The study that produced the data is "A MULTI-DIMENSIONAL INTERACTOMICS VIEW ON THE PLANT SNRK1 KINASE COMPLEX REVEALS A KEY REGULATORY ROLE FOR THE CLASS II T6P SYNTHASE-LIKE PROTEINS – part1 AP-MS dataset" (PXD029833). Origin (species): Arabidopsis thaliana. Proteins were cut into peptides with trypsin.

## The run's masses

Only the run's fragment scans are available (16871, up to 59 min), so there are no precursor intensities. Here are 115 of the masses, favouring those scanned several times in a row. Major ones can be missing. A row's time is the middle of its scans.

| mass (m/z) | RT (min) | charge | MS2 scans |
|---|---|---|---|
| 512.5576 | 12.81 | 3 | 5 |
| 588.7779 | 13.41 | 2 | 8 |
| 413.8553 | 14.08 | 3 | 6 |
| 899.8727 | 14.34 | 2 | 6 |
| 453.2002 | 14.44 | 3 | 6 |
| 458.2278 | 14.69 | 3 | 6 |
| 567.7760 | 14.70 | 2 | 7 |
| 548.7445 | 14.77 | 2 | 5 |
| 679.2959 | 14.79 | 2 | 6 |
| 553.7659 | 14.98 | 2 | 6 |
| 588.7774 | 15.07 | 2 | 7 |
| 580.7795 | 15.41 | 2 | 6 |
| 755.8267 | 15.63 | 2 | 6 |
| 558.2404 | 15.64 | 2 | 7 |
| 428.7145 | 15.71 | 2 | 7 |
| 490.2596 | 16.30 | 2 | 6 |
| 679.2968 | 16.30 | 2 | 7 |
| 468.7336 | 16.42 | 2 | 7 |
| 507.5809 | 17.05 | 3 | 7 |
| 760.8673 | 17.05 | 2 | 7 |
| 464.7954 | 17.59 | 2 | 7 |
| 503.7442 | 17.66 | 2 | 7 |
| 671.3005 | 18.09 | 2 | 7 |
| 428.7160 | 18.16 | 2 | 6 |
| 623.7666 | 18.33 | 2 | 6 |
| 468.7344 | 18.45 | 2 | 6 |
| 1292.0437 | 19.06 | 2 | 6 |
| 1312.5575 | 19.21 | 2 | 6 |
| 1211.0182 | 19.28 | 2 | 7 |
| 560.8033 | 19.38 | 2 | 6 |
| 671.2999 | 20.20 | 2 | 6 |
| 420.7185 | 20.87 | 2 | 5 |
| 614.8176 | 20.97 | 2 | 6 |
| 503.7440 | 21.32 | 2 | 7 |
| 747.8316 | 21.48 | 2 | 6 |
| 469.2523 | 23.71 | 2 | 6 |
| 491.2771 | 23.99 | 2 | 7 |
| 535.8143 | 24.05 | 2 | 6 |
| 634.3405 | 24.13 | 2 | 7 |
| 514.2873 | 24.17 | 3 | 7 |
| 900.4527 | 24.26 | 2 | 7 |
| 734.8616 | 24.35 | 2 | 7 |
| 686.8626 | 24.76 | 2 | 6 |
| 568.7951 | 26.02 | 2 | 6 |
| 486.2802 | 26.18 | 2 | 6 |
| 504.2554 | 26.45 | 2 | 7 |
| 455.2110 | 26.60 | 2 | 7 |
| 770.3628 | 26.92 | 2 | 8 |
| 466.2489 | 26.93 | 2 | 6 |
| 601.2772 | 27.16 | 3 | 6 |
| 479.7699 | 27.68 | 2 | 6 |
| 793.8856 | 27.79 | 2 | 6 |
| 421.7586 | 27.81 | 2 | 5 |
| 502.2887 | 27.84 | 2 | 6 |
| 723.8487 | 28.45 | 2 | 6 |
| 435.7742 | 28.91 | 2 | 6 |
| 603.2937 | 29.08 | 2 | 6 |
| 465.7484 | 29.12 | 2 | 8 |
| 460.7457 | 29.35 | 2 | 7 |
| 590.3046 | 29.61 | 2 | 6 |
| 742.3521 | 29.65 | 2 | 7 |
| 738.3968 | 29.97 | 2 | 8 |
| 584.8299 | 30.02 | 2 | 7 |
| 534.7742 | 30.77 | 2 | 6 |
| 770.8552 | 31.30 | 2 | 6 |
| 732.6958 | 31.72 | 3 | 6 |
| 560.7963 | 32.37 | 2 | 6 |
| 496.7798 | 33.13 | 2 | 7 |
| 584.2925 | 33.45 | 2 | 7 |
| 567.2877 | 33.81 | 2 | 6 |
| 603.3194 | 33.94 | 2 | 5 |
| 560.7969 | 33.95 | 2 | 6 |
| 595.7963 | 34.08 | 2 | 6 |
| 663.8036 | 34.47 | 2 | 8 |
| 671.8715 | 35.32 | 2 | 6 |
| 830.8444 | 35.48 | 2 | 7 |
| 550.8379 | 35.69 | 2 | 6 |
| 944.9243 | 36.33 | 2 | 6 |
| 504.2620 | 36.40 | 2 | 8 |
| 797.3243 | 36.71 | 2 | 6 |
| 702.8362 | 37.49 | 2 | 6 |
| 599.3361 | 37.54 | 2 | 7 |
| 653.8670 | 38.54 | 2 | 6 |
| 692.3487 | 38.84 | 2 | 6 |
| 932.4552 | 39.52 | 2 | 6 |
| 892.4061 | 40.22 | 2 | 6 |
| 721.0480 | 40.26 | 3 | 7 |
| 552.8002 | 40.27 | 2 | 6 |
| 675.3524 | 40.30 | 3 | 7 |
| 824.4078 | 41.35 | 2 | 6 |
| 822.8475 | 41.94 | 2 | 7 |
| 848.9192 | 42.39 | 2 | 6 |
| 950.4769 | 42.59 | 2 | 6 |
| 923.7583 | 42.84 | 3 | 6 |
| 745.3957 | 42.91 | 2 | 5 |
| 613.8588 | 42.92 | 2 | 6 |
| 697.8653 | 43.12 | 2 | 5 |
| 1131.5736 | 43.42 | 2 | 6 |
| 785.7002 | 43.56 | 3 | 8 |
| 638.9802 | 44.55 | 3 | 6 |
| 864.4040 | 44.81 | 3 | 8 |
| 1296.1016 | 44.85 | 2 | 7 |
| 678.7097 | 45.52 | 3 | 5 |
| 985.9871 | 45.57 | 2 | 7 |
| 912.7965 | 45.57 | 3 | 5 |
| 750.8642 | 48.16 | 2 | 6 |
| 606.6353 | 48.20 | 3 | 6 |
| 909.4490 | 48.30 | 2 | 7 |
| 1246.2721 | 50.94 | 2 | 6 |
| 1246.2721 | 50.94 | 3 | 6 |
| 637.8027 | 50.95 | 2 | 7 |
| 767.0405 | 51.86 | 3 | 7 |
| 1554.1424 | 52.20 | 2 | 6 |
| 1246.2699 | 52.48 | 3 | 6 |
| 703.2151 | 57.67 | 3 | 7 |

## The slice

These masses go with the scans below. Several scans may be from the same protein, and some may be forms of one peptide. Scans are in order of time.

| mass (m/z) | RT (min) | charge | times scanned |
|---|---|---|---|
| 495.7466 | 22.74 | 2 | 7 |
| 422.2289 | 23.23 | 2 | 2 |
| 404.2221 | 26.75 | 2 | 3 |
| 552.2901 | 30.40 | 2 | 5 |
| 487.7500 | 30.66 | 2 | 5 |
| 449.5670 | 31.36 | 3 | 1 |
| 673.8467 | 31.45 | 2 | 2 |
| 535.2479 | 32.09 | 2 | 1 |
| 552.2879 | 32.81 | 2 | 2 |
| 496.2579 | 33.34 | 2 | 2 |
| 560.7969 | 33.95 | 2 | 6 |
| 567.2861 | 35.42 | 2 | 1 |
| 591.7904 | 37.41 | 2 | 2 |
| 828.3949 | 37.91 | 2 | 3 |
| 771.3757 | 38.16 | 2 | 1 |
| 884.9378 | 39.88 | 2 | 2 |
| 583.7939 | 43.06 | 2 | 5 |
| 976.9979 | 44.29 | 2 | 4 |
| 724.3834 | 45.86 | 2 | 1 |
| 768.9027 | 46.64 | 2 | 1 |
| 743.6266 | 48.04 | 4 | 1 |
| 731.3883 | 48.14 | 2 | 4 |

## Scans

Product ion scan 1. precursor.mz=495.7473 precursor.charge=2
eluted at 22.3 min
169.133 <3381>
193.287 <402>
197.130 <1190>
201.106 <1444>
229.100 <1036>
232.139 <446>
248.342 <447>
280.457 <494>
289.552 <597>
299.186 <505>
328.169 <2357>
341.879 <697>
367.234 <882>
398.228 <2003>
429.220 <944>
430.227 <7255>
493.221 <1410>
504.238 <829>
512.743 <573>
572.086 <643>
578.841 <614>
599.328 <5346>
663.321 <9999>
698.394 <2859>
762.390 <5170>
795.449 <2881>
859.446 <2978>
Possible identities:
1. MPVGINM(+15.99)GR - 0.99
Explained peaks: internal PV-CO (169.133) | internal PV (197.130) | a2 (201.106) | b2 (229.100) | y2 (232.139) | b3 (328.169) | internal PVGI (367.234) | y8-CH4SO 2+ (398.228) | y4-CH4SO (429.220) | y8 2+ (430.227) | y4 (493.221) | y6-CH4SO (599.328) | y6 (663.321) | y7-CH4SO (698.394) | y7 (762.390) | y8-CH4SO (795.449) | y8 (859.446)

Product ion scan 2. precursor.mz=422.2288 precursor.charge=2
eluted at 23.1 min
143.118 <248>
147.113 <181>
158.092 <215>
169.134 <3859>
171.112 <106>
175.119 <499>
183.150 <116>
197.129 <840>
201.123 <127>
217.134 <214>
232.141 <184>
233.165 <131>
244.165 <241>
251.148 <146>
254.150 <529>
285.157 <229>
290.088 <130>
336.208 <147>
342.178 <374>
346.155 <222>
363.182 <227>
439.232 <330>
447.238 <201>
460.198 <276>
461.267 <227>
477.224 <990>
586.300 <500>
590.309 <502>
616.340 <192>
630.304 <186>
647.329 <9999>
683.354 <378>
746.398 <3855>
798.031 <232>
Possible identities:
1. PVGINMGR - 0.99
Explained peaks: internal GI-CO (143.118) | y1-NH3 (158.092) | a2 (169.134) | internal GI (171.112) | y1 (175.119) | b2 (197.129) | y2 (232.141) | b3 (254.150) | internal GIN (285.157) | y3-NH3 (346.155) | y3 (363.182) | y4-NH3 (460.198) | y4 (477.224) | y5 (590.309) | y6-NH3 (630.304) | y6 (647.329) | y7 (746.398)

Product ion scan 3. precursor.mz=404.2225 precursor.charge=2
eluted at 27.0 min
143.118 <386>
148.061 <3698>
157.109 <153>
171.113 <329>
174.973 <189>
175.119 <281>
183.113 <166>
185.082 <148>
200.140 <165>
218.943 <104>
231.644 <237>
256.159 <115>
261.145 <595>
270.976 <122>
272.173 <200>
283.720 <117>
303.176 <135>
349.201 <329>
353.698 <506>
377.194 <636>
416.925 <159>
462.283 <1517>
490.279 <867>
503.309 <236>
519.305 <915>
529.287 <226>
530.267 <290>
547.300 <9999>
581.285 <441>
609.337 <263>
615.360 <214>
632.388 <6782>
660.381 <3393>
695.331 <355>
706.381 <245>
Possible identities:
1. RGYIGLE - 0.95
Explained peaks: internal IG-CO (143.118) | y1 (148.061) | internal IG (171.113) | y2 (261.145) | a3 (349.201) | b3 (377.194) | a4 (462.283) | b4 (490.279) | a5 (519.305) | b5-H2O (529.287) | b5 (547.300) | a6 (632.388) | b6 (660.381)

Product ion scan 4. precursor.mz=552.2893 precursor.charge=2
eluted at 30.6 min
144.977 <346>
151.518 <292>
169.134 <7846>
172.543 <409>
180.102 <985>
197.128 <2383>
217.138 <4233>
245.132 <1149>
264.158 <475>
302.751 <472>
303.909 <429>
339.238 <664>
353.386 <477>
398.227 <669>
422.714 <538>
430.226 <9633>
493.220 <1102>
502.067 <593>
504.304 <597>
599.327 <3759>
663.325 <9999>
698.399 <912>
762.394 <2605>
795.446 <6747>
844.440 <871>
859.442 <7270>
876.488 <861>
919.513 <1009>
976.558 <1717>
Against scan 1, this peptide measures about 113.08 Da heavier. The peaks in common include scan 1's y4, y6, y7, y8 and y8 2+.
Possible identities:
1. IMPVGINM(+15.99)GR - 0.90
Explained peaks: internal PV-CO (169.134) | internal PV (197.128) | a2 (217.138) | b2 (245.132) | y8-CH4SO 2+ (398.227) | y8 2+ (430.226) | y4 (493.220) | y6-CH4SO (599.327) | y6 (663.325) | y7-CH4SO (698.399) | y7 (762.394) | y8-CH4SO (795.446) | y8 (859.442)

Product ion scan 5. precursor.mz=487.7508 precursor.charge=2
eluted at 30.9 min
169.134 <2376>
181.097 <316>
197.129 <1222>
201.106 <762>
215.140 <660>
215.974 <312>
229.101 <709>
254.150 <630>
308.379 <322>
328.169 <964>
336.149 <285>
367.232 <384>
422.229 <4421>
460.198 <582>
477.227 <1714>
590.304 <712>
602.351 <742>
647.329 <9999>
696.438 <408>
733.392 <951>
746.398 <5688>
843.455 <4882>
Against scan 1, this peptide measures about 15.99 Da lighter. Recurring here: that scan's b2 and b3. Moved by the same mass, divided by the ion's charge: scan 1's y4 to 477.227, y6 to 647.329, y7 to 746.398, y8 to 843.455, y8 2+ to 422.229.
Possible identities:
1. MPVGINMGR - 0.99
Explained peaks: internal PV-CO (169.134) | internal PV (197.129) | a2 (201.106) | b2 (229.101) | internal PVG (254.150) | b3 (328.169) | internal PVGI (367.232) | y8 2+ (422.229) | y4-NH3 (460.198) | y4 (477.227) | y5 (590.304) | y6 (647.329) | y7 (746.398) | y8 (843.455)

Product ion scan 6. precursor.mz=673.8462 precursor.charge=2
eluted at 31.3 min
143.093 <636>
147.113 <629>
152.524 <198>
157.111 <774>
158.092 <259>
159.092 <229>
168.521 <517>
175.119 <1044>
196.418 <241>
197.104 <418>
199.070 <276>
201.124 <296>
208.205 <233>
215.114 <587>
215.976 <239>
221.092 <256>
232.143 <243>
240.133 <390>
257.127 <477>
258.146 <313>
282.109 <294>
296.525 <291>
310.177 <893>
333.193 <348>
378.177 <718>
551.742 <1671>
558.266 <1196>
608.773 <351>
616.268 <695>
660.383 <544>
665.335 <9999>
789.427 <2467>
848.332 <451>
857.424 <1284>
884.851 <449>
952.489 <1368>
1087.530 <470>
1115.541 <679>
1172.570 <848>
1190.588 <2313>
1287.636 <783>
Possible identities:
1. RGYIGLEYYGR - 0.99
Explained peaks: y1-NH3 (158.092) | y1 (175.119) | b2-NH3 (197.104) | y2-NH3 (215.114) | internal GY (221.092) | y2 (232.143) | y3-NH3 (378.177) | y4 (558.266) | b6 (660.383) | parent-NH3 2+ (665.335) | b7 (789.427) | y7 (857.424) | b8 (952.489) | b9 (1115.541) | b10 (1172.570) | y10 (1190.588)

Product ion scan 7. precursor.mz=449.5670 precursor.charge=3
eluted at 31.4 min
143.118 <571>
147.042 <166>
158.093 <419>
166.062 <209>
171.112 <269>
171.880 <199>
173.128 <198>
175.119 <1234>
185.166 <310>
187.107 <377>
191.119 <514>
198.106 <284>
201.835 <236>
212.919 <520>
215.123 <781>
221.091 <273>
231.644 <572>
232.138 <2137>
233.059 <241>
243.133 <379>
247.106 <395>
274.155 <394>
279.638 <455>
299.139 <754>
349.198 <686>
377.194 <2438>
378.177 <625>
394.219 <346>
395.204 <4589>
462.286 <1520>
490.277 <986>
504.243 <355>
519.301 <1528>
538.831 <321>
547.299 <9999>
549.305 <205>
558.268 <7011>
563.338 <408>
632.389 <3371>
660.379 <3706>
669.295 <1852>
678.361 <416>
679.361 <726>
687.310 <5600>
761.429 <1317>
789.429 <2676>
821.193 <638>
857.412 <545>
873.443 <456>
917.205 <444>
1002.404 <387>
Same neutral mass as scan 6, in a different charge state and at about the same time. Recurring here: that scan's b6, b7, y1, y2, y4 and y7.
Possible identities:
1. RGYIGLEYYGR - 0.99
Explained peaks: internal IG-CO (143.118) | y1-NH3 (158.093) | internal IG (171.112) | y1 (175.119) | y3 2+ (198.106) | internal GY (221.091) | y2 (232.138) | internal LE (243.133) | b5 2+ (274.155) | y4 2+ (279.638) | a3 (349.198) | b3 (377.194) | y3-NH3 (378.177) | y3 (395.204) | a4 (462.286) | b4 (490.277) | a5 (519.301) | b5 (547.299) | y4 (558.268) | a6 (632.389) | b6 (660.379) | y5-H2O (669.295) | y5 (687.310) | a7 (761.429) | b7 (789.429) | y7 (857.412)

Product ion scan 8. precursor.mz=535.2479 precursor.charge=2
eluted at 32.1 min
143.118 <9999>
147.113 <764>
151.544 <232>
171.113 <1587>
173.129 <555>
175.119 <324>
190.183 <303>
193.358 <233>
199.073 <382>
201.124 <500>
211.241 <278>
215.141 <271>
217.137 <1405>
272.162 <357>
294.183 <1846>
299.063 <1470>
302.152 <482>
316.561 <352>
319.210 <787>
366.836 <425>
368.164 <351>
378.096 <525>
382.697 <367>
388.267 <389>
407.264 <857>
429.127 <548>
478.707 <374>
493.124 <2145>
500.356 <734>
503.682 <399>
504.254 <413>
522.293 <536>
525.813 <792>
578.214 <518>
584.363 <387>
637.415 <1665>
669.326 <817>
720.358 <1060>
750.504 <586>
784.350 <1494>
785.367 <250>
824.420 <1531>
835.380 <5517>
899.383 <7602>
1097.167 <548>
Possible identities:
1. GIDDM(+15.99)DIFK - 0.99
Explained peaks: a2 (143.118) | y1 (147.113) | b2 (171.113) | y2 (294.183) | internal DDM(+15.99) (378.096) | y3 (407.264) | internal DDM(+15.99)D (493.124) | y4 (522.293) | y5 (669.326) | y6-CH4SO (720.358) | y6 (784.350) | y7-CH4SO (835.380) | y7 (899.383)

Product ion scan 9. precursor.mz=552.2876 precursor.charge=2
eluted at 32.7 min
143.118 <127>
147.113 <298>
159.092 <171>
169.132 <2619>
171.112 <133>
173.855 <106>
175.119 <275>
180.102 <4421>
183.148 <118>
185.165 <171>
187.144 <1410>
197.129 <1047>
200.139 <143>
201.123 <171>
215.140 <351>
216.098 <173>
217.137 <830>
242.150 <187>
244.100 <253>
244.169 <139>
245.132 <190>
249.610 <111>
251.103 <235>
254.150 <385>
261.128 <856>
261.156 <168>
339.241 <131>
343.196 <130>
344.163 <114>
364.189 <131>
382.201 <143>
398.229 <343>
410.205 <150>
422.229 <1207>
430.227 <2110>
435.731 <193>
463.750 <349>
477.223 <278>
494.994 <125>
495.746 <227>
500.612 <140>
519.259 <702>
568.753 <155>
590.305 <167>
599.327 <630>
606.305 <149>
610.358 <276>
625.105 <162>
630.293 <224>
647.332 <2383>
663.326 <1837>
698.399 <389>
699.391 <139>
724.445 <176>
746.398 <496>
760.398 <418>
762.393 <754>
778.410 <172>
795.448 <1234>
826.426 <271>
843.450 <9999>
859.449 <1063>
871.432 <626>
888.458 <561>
Compared with scan 5, this peptide measures about 129.07 Da heavier. The peaks in common include that scan's y4, y5, y6, y7, y8 and y8 2+.
Possible identities:
1. IM(+15.99)PVGINMGR - 0.99
Explained peaks: y1 (175.119) | b2-CH4SO (197.129) | internal PVG (254.150) | b2 (261.128) | internal M(+15.99)PV (344.163) | y8 2+ (422.229) | y9-CH4SO 2+ (463.750) | y4 (477.223) | y9 2+ (495.746) | y5 (590.305) | y6 (647.332) | y7 (746.398) | y8-NH3 (826.426) | y8 (843.450)

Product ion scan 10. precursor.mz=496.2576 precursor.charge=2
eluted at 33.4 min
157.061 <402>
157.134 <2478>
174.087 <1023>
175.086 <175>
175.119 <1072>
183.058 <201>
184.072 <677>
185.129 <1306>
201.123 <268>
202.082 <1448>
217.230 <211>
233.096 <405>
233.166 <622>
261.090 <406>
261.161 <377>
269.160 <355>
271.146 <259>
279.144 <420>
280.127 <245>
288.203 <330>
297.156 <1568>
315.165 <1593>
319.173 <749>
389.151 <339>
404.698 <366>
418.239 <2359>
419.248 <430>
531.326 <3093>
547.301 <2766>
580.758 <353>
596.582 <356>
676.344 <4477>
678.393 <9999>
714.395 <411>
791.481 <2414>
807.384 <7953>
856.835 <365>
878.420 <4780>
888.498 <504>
Possible identities:
1. LAMEQMLR - 0.99
Explained peaks: a2 (157.134) | y1 (175.119) | b2 (185.129) | internal ME-CO (233.096) | internal ME (261.090) | y2 (288.203) | internal MEQ (389.151) | y4 (547.301) | y5 (676.344) | y6 (807.384) | y7 (878.420)

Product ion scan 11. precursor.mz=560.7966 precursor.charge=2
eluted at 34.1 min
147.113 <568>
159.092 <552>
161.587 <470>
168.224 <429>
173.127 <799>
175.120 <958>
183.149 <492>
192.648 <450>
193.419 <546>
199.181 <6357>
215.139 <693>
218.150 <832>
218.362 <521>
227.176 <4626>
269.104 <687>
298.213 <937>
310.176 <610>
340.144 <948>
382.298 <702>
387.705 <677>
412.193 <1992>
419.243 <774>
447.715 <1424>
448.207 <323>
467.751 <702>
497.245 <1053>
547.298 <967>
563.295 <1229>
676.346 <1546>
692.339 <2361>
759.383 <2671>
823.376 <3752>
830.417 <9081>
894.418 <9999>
Relative to scan 10, this peptide measures about 129.08 Da heavier. Recurring here: scan 10's y1, y4 and y5.
Possible identities:
1. LLAM(+15.99)EQMLR - 0.85
2. LLAMEQM(+15.99)LR - 0.10
Explained peaks for the first candidate: y1 (175.120) | a2 (199.181) | b2 (227.176) | b3 (298.213) | y6 2+ (412.193) | y3 (419.243) | y7 2+ (447.715) | y4 (547.298) | y5 (676.346) | y6-CH4SO (759.383) | y6 (823.376) | y7-CH4SO (830.417) | y7 (894.418)

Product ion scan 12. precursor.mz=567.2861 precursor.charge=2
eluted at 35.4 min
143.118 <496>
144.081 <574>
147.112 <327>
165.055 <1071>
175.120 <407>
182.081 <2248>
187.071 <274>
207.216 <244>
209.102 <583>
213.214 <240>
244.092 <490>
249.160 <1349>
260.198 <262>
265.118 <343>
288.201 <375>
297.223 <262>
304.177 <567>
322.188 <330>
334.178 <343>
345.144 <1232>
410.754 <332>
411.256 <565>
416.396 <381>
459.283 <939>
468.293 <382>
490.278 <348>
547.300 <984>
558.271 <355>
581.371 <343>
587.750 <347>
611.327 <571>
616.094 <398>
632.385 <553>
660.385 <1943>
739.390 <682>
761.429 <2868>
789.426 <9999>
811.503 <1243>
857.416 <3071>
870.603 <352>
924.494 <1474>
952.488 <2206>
Relative to scan 6, this peptide measures about 213.12 Da lighter. The peaks in common include scan 6's b6, b7 and b8. Moved by the same mass: scan 6's y4 to 345.144 (y2 here).
Possible identities:
1. RGYIGLEYY - 0.99
Explained peaks: y1 (182.081) | internal GYI (334.178) | y2 (345.144) | b4 (490.278) | b5 (547.300) | a6 (632.385) | b6 (660.385) | a7 (761.429) | b7 (789.426) | a8 (924.494) | b8 (952.488)

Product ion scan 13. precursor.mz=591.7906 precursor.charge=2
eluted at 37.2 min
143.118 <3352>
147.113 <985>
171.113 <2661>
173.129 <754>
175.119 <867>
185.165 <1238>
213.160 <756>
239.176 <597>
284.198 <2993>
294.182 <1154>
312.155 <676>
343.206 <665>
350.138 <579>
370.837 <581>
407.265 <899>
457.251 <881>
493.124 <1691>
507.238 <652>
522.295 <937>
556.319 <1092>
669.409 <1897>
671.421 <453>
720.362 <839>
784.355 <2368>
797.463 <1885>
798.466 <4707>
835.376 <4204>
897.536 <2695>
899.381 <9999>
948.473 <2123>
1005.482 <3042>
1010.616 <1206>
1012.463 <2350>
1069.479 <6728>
Compared with scan 8, this peptide measures about 113.09 Da heavier. Shared peaks include scan 8's y1, y2, y3, y4, y6 and y7. Moved by the same mass: scan 8's b2 to 284.198 (b3 here).
Possible identities:
1. LGIDDM(+15.99)DIFK - 0.99
Explained peaks: a2 (143.118) | y1 (147.113) | b2 (171.113) | b3 (284.198) | y2 (294.182) | y3 (407.265) | internal DDM(+15.99)D (493.124) | y4 (522.295) | y6 (784.355) | y7 (899.381) | y8-CH4SO (948.473) | y9-CH4SO (1005.482) | y8 (1012.463) | y9 (1069.479)

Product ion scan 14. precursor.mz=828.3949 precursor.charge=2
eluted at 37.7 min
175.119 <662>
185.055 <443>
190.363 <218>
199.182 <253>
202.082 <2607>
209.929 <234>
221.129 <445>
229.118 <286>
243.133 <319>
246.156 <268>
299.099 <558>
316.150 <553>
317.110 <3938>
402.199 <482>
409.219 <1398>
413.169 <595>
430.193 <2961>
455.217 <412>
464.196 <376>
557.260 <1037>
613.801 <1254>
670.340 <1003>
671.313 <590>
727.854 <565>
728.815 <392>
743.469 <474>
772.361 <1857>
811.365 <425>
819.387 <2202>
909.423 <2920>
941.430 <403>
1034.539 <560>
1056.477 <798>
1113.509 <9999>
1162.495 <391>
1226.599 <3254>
Possible identities:
1. NSDLIGFHTFDYAR - 0.99
Explained peaks: y1 (175.119) | b2-NH3 (185.055) | b2 (202.082) | internal DL (229.118) | y2 (246.156) | b3-H2O (299.099) | internal SDL (316.150) | b3 (317.110) | a4 (402.199) | y3 (409.219) | b4-NH3 (413.169) | b4 (430.193) | y7 2+ (455.217) | y9 2+ (557.260) | y10 2+ (613.801) | y11 2+ (670.340) | y5 (671.313) | y12 2+ (727.854) | y6 (772.361) | parent-H2O 2+ (819.387) | y7 (909.423) | y8 (1056.477) | y9 (1113.509) | y10 (1226.599)

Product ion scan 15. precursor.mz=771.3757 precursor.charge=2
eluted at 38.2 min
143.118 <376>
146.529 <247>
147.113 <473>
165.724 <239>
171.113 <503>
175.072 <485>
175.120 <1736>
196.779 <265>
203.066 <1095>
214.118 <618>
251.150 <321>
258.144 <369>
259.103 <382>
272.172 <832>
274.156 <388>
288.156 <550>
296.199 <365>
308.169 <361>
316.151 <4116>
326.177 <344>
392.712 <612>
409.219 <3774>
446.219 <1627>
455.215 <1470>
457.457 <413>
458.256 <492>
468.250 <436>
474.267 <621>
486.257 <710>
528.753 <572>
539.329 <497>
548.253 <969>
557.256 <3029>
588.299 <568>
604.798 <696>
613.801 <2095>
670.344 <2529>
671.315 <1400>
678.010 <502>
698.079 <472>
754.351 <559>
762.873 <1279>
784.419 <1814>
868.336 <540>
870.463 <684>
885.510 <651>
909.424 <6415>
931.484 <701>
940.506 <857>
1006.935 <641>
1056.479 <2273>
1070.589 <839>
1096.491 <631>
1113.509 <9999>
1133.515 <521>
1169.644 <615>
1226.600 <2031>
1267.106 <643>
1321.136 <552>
Against scan 14, this peptide measures about 114.04 Da lighter. The peaks in common include scan 14's y7, y7 2+, y8, y9, y9 2+, y10, y10 2+ and y11 2+. Moved by the same mass: scan 14's b3 to 203.066 (b2 here), b4 to 316.151 (b3 here).
Possible identities:
1. SDLIGFHTFDYAR - 0.99
Explained peaks: internal IG-CO (143.118) | internal IG (171.113) | a2 (175.072) | y1 (175.120) | b2 (203.066) | a3 (288.156) | b3 (316.151) | y3 (409.219) | y7 2+ (455.215) | b5-H2O (468.250) | b5 (486.257) | y8 2+ (528.753) | y9-H2O 2+ (548.253) | y9 2+ (557.256) | y10-H2O 2+ (604.798) | y10 2+ (613.801) | y11 2+ (670.344) | y5 (671.315) | y6-H2O (754.351) | y7 (909.424) | y8 (1056.479) | y9-NH3 (1096.491) | y9 (1113.509) | b10 (1133.515) | y10 (1226.600)

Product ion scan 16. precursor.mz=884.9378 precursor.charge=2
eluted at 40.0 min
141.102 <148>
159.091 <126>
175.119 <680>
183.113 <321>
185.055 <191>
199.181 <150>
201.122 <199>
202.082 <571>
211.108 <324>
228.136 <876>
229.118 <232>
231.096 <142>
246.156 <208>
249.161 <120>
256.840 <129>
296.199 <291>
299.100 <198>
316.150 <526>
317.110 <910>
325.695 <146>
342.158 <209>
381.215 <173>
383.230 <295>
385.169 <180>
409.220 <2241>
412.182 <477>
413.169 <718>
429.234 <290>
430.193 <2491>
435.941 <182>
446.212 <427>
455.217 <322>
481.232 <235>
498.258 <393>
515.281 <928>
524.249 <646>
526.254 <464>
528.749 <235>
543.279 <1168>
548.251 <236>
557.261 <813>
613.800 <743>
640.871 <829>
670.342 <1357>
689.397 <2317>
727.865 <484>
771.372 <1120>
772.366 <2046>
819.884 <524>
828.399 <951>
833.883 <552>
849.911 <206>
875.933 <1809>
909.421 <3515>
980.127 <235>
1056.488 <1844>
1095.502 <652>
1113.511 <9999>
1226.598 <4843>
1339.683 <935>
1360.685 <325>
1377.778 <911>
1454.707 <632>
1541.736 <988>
Relative to scan 14, this peptide measures about 113.09 Da heavier. The peaks in common include scan 14's y7 2+, y8, y9, y9 2+, y10, y10 2+, y11 2+ and y12 2+. Moved by the same mass: scan 14's b3 to 430.193 (b4 here), b4 to 543.279 (b5 here).
Possible identities:
1. LNSDLIGFHTFDYAR - 0.99
Explained peaks: y1 (175.119) | internal DL-CO (201.122) | internal NS (202.082) | b2-NH3 (211.108) | b2 (228.136) | internal DL (229.118) | y2 (246.156) | internal NSD-H2O (299.100) | internal SDL (316.150) | internal NSD (317.110) | internal GFH (342.158) | y3 (409.220) | b4-H2O (412.182) | b4-NH3 (413.169) | internal SDLI (429.234) | b4 (430.193) | y7-H2O 2+ (446.212) | y7 2+ (455.217) | a5 (515.281) | y4 (524.249) | b5-NH3 (526.254) | y8 2+ (528.749) | b5 (543.279) | y9-H2O 2+ (548.251) | y9 2+ (557.261) | y10 2+ (613.800) | y11 2+ (670.342) | y12 2+ (727.865) | y13 2+ (771.372) | y6 (772.366) | y14-NH3 2+ (819.884) | y14 2+ (828.399) | parent-H2O 2+ (875.933) | y7 (909.421) | y8 (1056.488) | y9-H2O (1095.502) | y9 (1113.511) | y10 (1226.598) | y11 (1339.683) | y12 (1454.707) | y13 (1541.736)

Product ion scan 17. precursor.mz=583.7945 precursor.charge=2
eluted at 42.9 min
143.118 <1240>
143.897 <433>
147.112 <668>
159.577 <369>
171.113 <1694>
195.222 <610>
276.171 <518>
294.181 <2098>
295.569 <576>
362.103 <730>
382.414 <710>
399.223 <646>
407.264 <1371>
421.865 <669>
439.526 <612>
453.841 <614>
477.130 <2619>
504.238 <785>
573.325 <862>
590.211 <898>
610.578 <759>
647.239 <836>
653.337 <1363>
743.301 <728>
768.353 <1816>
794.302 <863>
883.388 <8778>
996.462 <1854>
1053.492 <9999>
Relative to scan 13, this peptide measures about 15.99 Da lighter. The peaks in common include scan 13's b2, y1, y2 and y3. Shifted by that mass: that scan's y6 to 768.353, y7 to 883.388, y8 to 996.462, y9 to 1053.492.
Possible identities:
1. LGIDDMDIFK - 0.99
Explained peaks: a2 (143.118) | y1 (147.112) | b2 (171.113) | y2-H2O (276.171) | y2 (294.181) | internal DDM (362.103) | b4 (399.223) | y3 (407.264) | internal DDMD (477.130) | y5 (653.337) | y6 (768.353) | y7 (883.388) | y8 (996.462) | y9 (1053.492)

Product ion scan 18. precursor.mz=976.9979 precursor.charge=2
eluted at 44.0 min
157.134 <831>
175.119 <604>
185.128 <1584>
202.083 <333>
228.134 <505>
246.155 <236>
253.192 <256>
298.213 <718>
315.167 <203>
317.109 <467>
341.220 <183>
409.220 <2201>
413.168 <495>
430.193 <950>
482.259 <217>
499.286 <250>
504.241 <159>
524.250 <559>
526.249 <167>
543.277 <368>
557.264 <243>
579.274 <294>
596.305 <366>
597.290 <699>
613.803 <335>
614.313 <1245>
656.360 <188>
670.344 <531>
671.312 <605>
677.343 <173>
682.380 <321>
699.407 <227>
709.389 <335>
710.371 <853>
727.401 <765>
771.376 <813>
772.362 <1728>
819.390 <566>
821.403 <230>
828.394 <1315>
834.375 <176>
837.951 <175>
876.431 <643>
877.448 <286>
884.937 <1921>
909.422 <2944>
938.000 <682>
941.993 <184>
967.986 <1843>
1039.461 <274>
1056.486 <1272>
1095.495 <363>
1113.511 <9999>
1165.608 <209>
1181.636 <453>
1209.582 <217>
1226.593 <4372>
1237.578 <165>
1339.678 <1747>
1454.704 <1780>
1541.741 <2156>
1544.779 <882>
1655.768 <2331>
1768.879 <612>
Against scan 16, the neutral mass is about 184.12 Da heavier. Recurring here: that scan's y10, y10 2+, y11, y11 2+, y12, y13, y13 2+ and y14 2+. Shifted by that mass: scan 16's b4 to 614.313 (b6 here), b5 to 727.401 (b7 here).
Possible identities:
1. ALLNSDLIGFHTFDYAR - 0.99
Explained peaks: a2 (157.134) | y1 (175.119) | b2 (185.128) | internal NS (202.083) | internal LN (228.134) | y2 (246.155) | b3 (298.213) | internal LNS (315.167) | internal NSD (317.109) | internal LLN (341.220) | y3 (409.220) | internal LNSD (430.193) | b5-NH3 (482.259) | b5 (499.286) | y4 (524.250) | y9 2+ (557.264) | b6-H2O (596.305) | b6-NH3 (597.290) | y10 2+ (613.803) | b6 (614.313) | y11 2+ (670.344) | y5 (671.312) | a7 (699.407) | b7-H2O (709.389) | b7-NH3 (710.371) | b7 (727.401) | y13 2+ (771.376) | y6 (772.362) | y14-H2O 2+ (819.390) | y14 2+ (828.394) | y15-NH3 2+ (876.431) | y15 2+ (884.937) | y7 (909.422) | parent-H2O 2+ (967.986) | y8-NH3 (1039.461) | y8 (1056.486) | y9-H2O (1095.495) | y9 (1113.511) | b11 (1181.636) | y10-NH3 (1209.582) | y10 (1226.593) | y11 (1339.678) | y12 (1454.704) | y13 (1541.741) | b14 (1544.779) | y14 (1655.768) | y15 (1768.879)

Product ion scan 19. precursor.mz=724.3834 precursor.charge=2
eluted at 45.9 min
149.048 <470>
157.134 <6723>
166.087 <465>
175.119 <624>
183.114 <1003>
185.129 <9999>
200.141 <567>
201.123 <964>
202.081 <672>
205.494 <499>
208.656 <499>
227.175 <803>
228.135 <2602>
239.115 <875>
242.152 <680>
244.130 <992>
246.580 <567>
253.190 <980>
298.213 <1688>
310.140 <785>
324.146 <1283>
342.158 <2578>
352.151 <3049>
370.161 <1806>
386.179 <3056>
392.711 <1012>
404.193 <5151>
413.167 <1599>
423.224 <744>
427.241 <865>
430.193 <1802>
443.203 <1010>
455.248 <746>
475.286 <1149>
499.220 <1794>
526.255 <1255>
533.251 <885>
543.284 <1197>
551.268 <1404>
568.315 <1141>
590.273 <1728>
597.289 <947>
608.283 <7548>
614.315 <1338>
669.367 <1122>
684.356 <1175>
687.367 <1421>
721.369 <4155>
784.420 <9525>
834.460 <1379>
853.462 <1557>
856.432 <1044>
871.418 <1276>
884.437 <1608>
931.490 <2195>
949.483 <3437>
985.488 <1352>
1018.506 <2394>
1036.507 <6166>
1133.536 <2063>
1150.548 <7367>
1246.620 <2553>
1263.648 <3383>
Against scan 18, the neutral mass is about 505.23 Da lighter. Shared peaks include that scan's b2, b3 and b6. Moved by the same mass: that scan's y5 to 166.087 (y1 here), y7 to 404.193 (y3 here), y8 to 551.268 (y4 here), y9 to 608.283 (y5 here), y10 to 721.369 (y6 here).
Possible identities:
1. ALLNSDLIGFHTF - 0.99
Explained peaks: a2 (157.134) | y1 (166.087) | b2 (185.129) | internal LN-CO (200.141) | internal NS (202.081) | internal LL (227.175) | internal LN (228.135) | internal HT (239.115) | b3 (298.213) | internal GFH (342.158) | y3-H2O (386.179) | y3 (404.193) | internal LNSD (430.193) | internal GFHT (443.203) | y4-H2O (533.251) | y4 (551.268) | y5-H2O (590.273) | b6-NH3 (597.289) | y5 (608.283) | b6 (614.315) | y6 (721.369) | y7 (834.460) | y8 (949.483) | y9-H2O (1018.506) | y9 (1036.507) | y10-NH3 (1133.536) | y10 (1150.548) | y11-NH3 (1246.620) | y11 (1263.648)

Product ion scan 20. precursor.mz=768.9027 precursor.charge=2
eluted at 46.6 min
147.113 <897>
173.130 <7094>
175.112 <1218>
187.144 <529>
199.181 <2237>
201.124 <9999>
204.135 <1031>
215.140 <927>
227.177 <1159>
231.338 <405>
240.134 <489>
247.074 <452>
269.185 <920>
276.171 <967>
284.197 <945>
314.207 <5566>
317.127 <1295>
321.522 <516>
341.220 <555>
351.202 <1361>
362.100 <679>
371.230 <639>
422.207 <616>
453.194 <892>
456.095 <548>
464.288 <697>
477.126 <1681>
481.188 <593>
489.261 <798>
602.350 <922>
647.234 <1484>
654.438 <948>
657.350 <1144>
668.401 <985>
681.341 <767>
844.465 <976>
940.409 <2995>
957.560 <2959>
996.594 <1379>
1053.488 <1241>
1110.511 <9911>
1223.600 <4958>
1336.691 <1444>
Possible identities:
1. TVLLGIDDMDIFKG - 0.99
Explained peaks: a2 (173.130) | internal LL-CO (199.181) | b2 (201.124) | y2 (204.135) | internal LL (227.177) | internal DM (247.074) | internal FK (276.171) | internal LLG (284.197) | b3 (314.207) | y3 (351.202) | internal DDM (362.100) | y4 (464.288) | internal DDMD (477.126) | y8 (940.409) | y9 (1053.488) | y10 (1110.511) | y11 (1223.600) | y12 (1336.691)

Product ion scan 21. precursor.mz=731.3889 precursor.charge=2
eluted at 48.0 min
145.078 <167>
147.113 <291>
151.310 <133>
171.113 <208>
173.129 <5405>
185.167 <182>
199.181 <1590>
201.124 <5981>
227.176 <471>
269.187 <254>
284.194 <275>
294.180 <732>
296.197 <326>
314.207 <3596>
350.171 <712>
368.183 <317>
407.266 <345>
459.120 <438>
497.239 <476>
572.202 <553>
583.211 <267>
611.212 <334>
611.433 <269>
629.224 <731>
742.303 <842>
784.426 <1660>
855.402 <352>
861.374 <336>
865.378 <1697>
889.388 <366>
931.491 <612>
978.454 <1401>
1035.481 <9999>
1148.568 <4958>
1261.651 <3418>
Possible identities:
1. TVLLGID(-18.01)DMDIFK - 0.30
2. TVLLGIDD(-18.01)MDIFK - 0.30
3. TVLLGIDDMD(-18.01)IFK - 0.30
Explained peaks for the first candidate: y1 (147.113) | internal LG (171.113) | a2 (173.129) | internal LL-CO (199.181) | b2 (201.124) | internal LL (227.176) | y2 (294.180) | b3-H2O (296.197) | b3 (314.207) | y3 (407.266) | internal D(-18.01)DMD (459.120) | y7 (865.378) | y8 (978.454) | y9 (1035.481) | y10 (1148.568) | y11 (1261.651)

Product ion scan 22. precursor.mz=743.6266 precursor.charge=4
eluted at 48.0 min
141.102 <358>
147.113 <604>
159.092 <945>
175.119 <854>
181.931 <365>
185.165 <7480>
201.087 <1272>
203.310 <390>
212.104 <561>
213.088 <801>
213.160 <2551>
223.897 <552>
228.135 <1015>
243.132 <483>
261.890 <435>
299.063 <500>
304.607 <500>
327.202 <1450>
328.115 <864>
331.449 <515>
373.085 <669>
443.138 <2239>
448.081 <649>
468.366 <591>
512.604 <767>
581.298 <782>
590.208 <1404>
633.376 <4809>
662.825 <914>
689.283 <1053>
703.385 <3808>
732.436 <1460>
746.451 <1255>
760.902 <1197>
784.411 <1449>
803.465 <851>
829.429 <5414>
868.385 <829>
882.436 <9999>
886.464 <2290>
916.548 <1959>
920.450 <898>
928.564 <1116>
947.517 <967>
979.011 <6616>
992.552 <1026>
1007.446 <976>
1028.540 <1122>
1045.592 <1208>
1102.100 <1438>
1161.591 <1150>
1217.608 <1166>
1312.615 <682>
Possible identities:
1. VINPDDDFVWIHDYHLM(+15.99)VLPTFLR - 0.99
Explained peaks: imm W (159.092) | y1 (175.119) | a2 (185.165) | internal NP (212.104) | internal PD (213.088) | b2 (213.160) | internal IN (228.135) | b3 (327.202) | internal PDD (328.115) | internal PDDD (443.138) | internal PDDDF (590.208) | y5 (633.376) | y11 2+ (703.385) | y6 (746.451) | y12 2+ (760.902) | y13 2+ (829.429) | y21 3+ (882.436) | y22 3+ (920.450) | y8-CH4SO (928.564) | y15 2+ (979.011) | y8 (992.552) | y16 2+ (1028.540)

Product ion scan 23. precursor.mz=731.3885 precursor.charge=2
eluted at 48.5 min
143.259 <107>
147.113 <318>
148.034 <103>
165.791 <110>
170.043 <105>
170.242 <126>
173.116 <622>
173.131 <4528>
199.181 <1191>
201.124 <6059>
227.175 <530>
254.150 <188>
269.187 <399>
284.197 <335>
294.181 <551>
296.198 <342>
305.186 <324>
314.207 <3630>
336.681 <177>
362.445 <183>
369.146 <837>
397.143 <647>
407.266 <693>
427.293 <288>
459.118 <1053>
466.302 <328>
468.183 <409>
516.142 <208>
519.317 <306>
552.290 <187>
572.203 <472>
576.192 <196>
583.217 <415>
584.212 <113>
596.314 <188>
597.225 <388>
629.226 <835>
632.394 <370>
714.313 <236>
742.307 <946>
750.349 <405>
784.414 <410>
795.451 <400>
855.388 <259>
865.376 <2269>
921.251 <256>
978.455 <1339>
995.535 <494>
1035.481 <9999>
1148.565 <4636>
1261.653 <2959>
Possible identities:
1. TVLLGIDD(-18.01)MDIFK - 0.45
2. TVLLGIDDMD(-18.01)IFK - 0.45
Explained peaks for the first candidate: y1 (147.113) | a2 (173.131) | internal LL-CO (199.181) | b2 (201.124) | internal LL (227.175) | internal LLG (284.197) | y2 (294.181) | b3-H2O (296.198) | b3 (314.207) | y3 (407.266) | b4 (427.293) | internal DD(-18.01)MD (459.118) | b5-H2O (466.302) | y6 (750.349) | y7 (865.376) | y8 (978.455) | y9 (1035.481) | y10 (1148.565) | y11 (1261.653)

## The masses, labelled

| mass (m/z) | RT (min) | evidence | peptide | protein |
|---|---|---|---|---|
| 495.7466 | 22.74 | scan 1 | MPVGINM(+15.99)GR | TPS7 |
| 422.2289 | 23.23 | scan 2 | PVGINMGR | TPS7 |
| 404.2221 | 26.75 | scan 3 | RGYIGLE | TPS7 (or a close relative) |
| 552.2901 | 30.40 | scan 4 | IMPVGINM(+15.99)GR | TPS7 |
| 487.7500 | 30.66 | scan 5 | MPVGINMGR | TPS7 |
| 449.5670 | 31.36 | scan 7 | RGYIGLEYYGR | TPS7 (or a close relative) |
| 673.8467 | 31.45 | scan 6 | RGYIGLEYYGR | TPS7 (or a close relative) |
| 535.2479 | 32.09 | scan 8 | GIDDM(+15.99)DIFK | TPS7 (or a close relative) |
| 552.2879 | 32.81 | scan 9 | IM(+15.99)PVGINMGR | TPS7 |
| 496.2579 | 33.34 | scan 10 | LAMEQMLR | TPS7 |
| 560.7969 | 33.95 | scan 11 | LLAM(+15.99)EQMLR (site uncertain) | TPS7 |
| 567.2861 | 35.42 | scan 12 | RGYIGLEYY | TPS7 (or a close relative) |
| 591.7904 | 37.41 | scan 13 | LGIDDM(+15.99)DIFK | TPS7 (or a close relative) |
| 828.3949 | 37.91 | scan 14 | NSDLIGFHTFDYAR | TPS7 (or a close relative) |
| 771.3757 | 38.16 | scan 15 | SDLIGFHTFDYAR | TPS7 (or a close relative) |
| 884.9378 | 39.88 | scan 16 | LNSDLIGFHTFDYAR | TPS7 (or a close relative) |
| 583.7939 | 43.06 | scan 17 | LGIDDMDIFK | TPS7 (or a close relative) |
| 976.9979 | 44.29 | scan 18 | ALLNSDLIGFHTFDYAR | TPS7 (or a close relative) |
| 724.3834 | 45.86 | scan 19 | ALLNSDLIGFHTF | TPS7 (or a close relative) |
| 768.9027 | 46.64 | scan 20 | TVLLGIDDMDIFKG | TPS7 |
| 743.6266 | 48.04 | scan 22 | VINPDDDFVWIHDYHLM(+15.99)VLPTFLR | TPS7 |
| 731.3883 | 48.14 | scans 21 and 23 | TVLLGIDD(-18.01)MDIFK (site uncertain) | TPS7 |

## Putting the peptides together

- Scans 1, 2, 3, 4, 5, 6, 7, 8, 9, 10, 11, 12, 13, 14, 15, 16, 17, 18, 19, 20, 21, 22 and 23: 18 peptides of Probable alpha,alpha-trehalose-phosphate synthase [UDP-forming] 7 (TPS7, Q9LMI0). These scans cover residues 192-215, 249-265, 283-293, 299-308, 333-346 and 351-359 of its 851 residues. 10 of the peptides could also come from a close relative.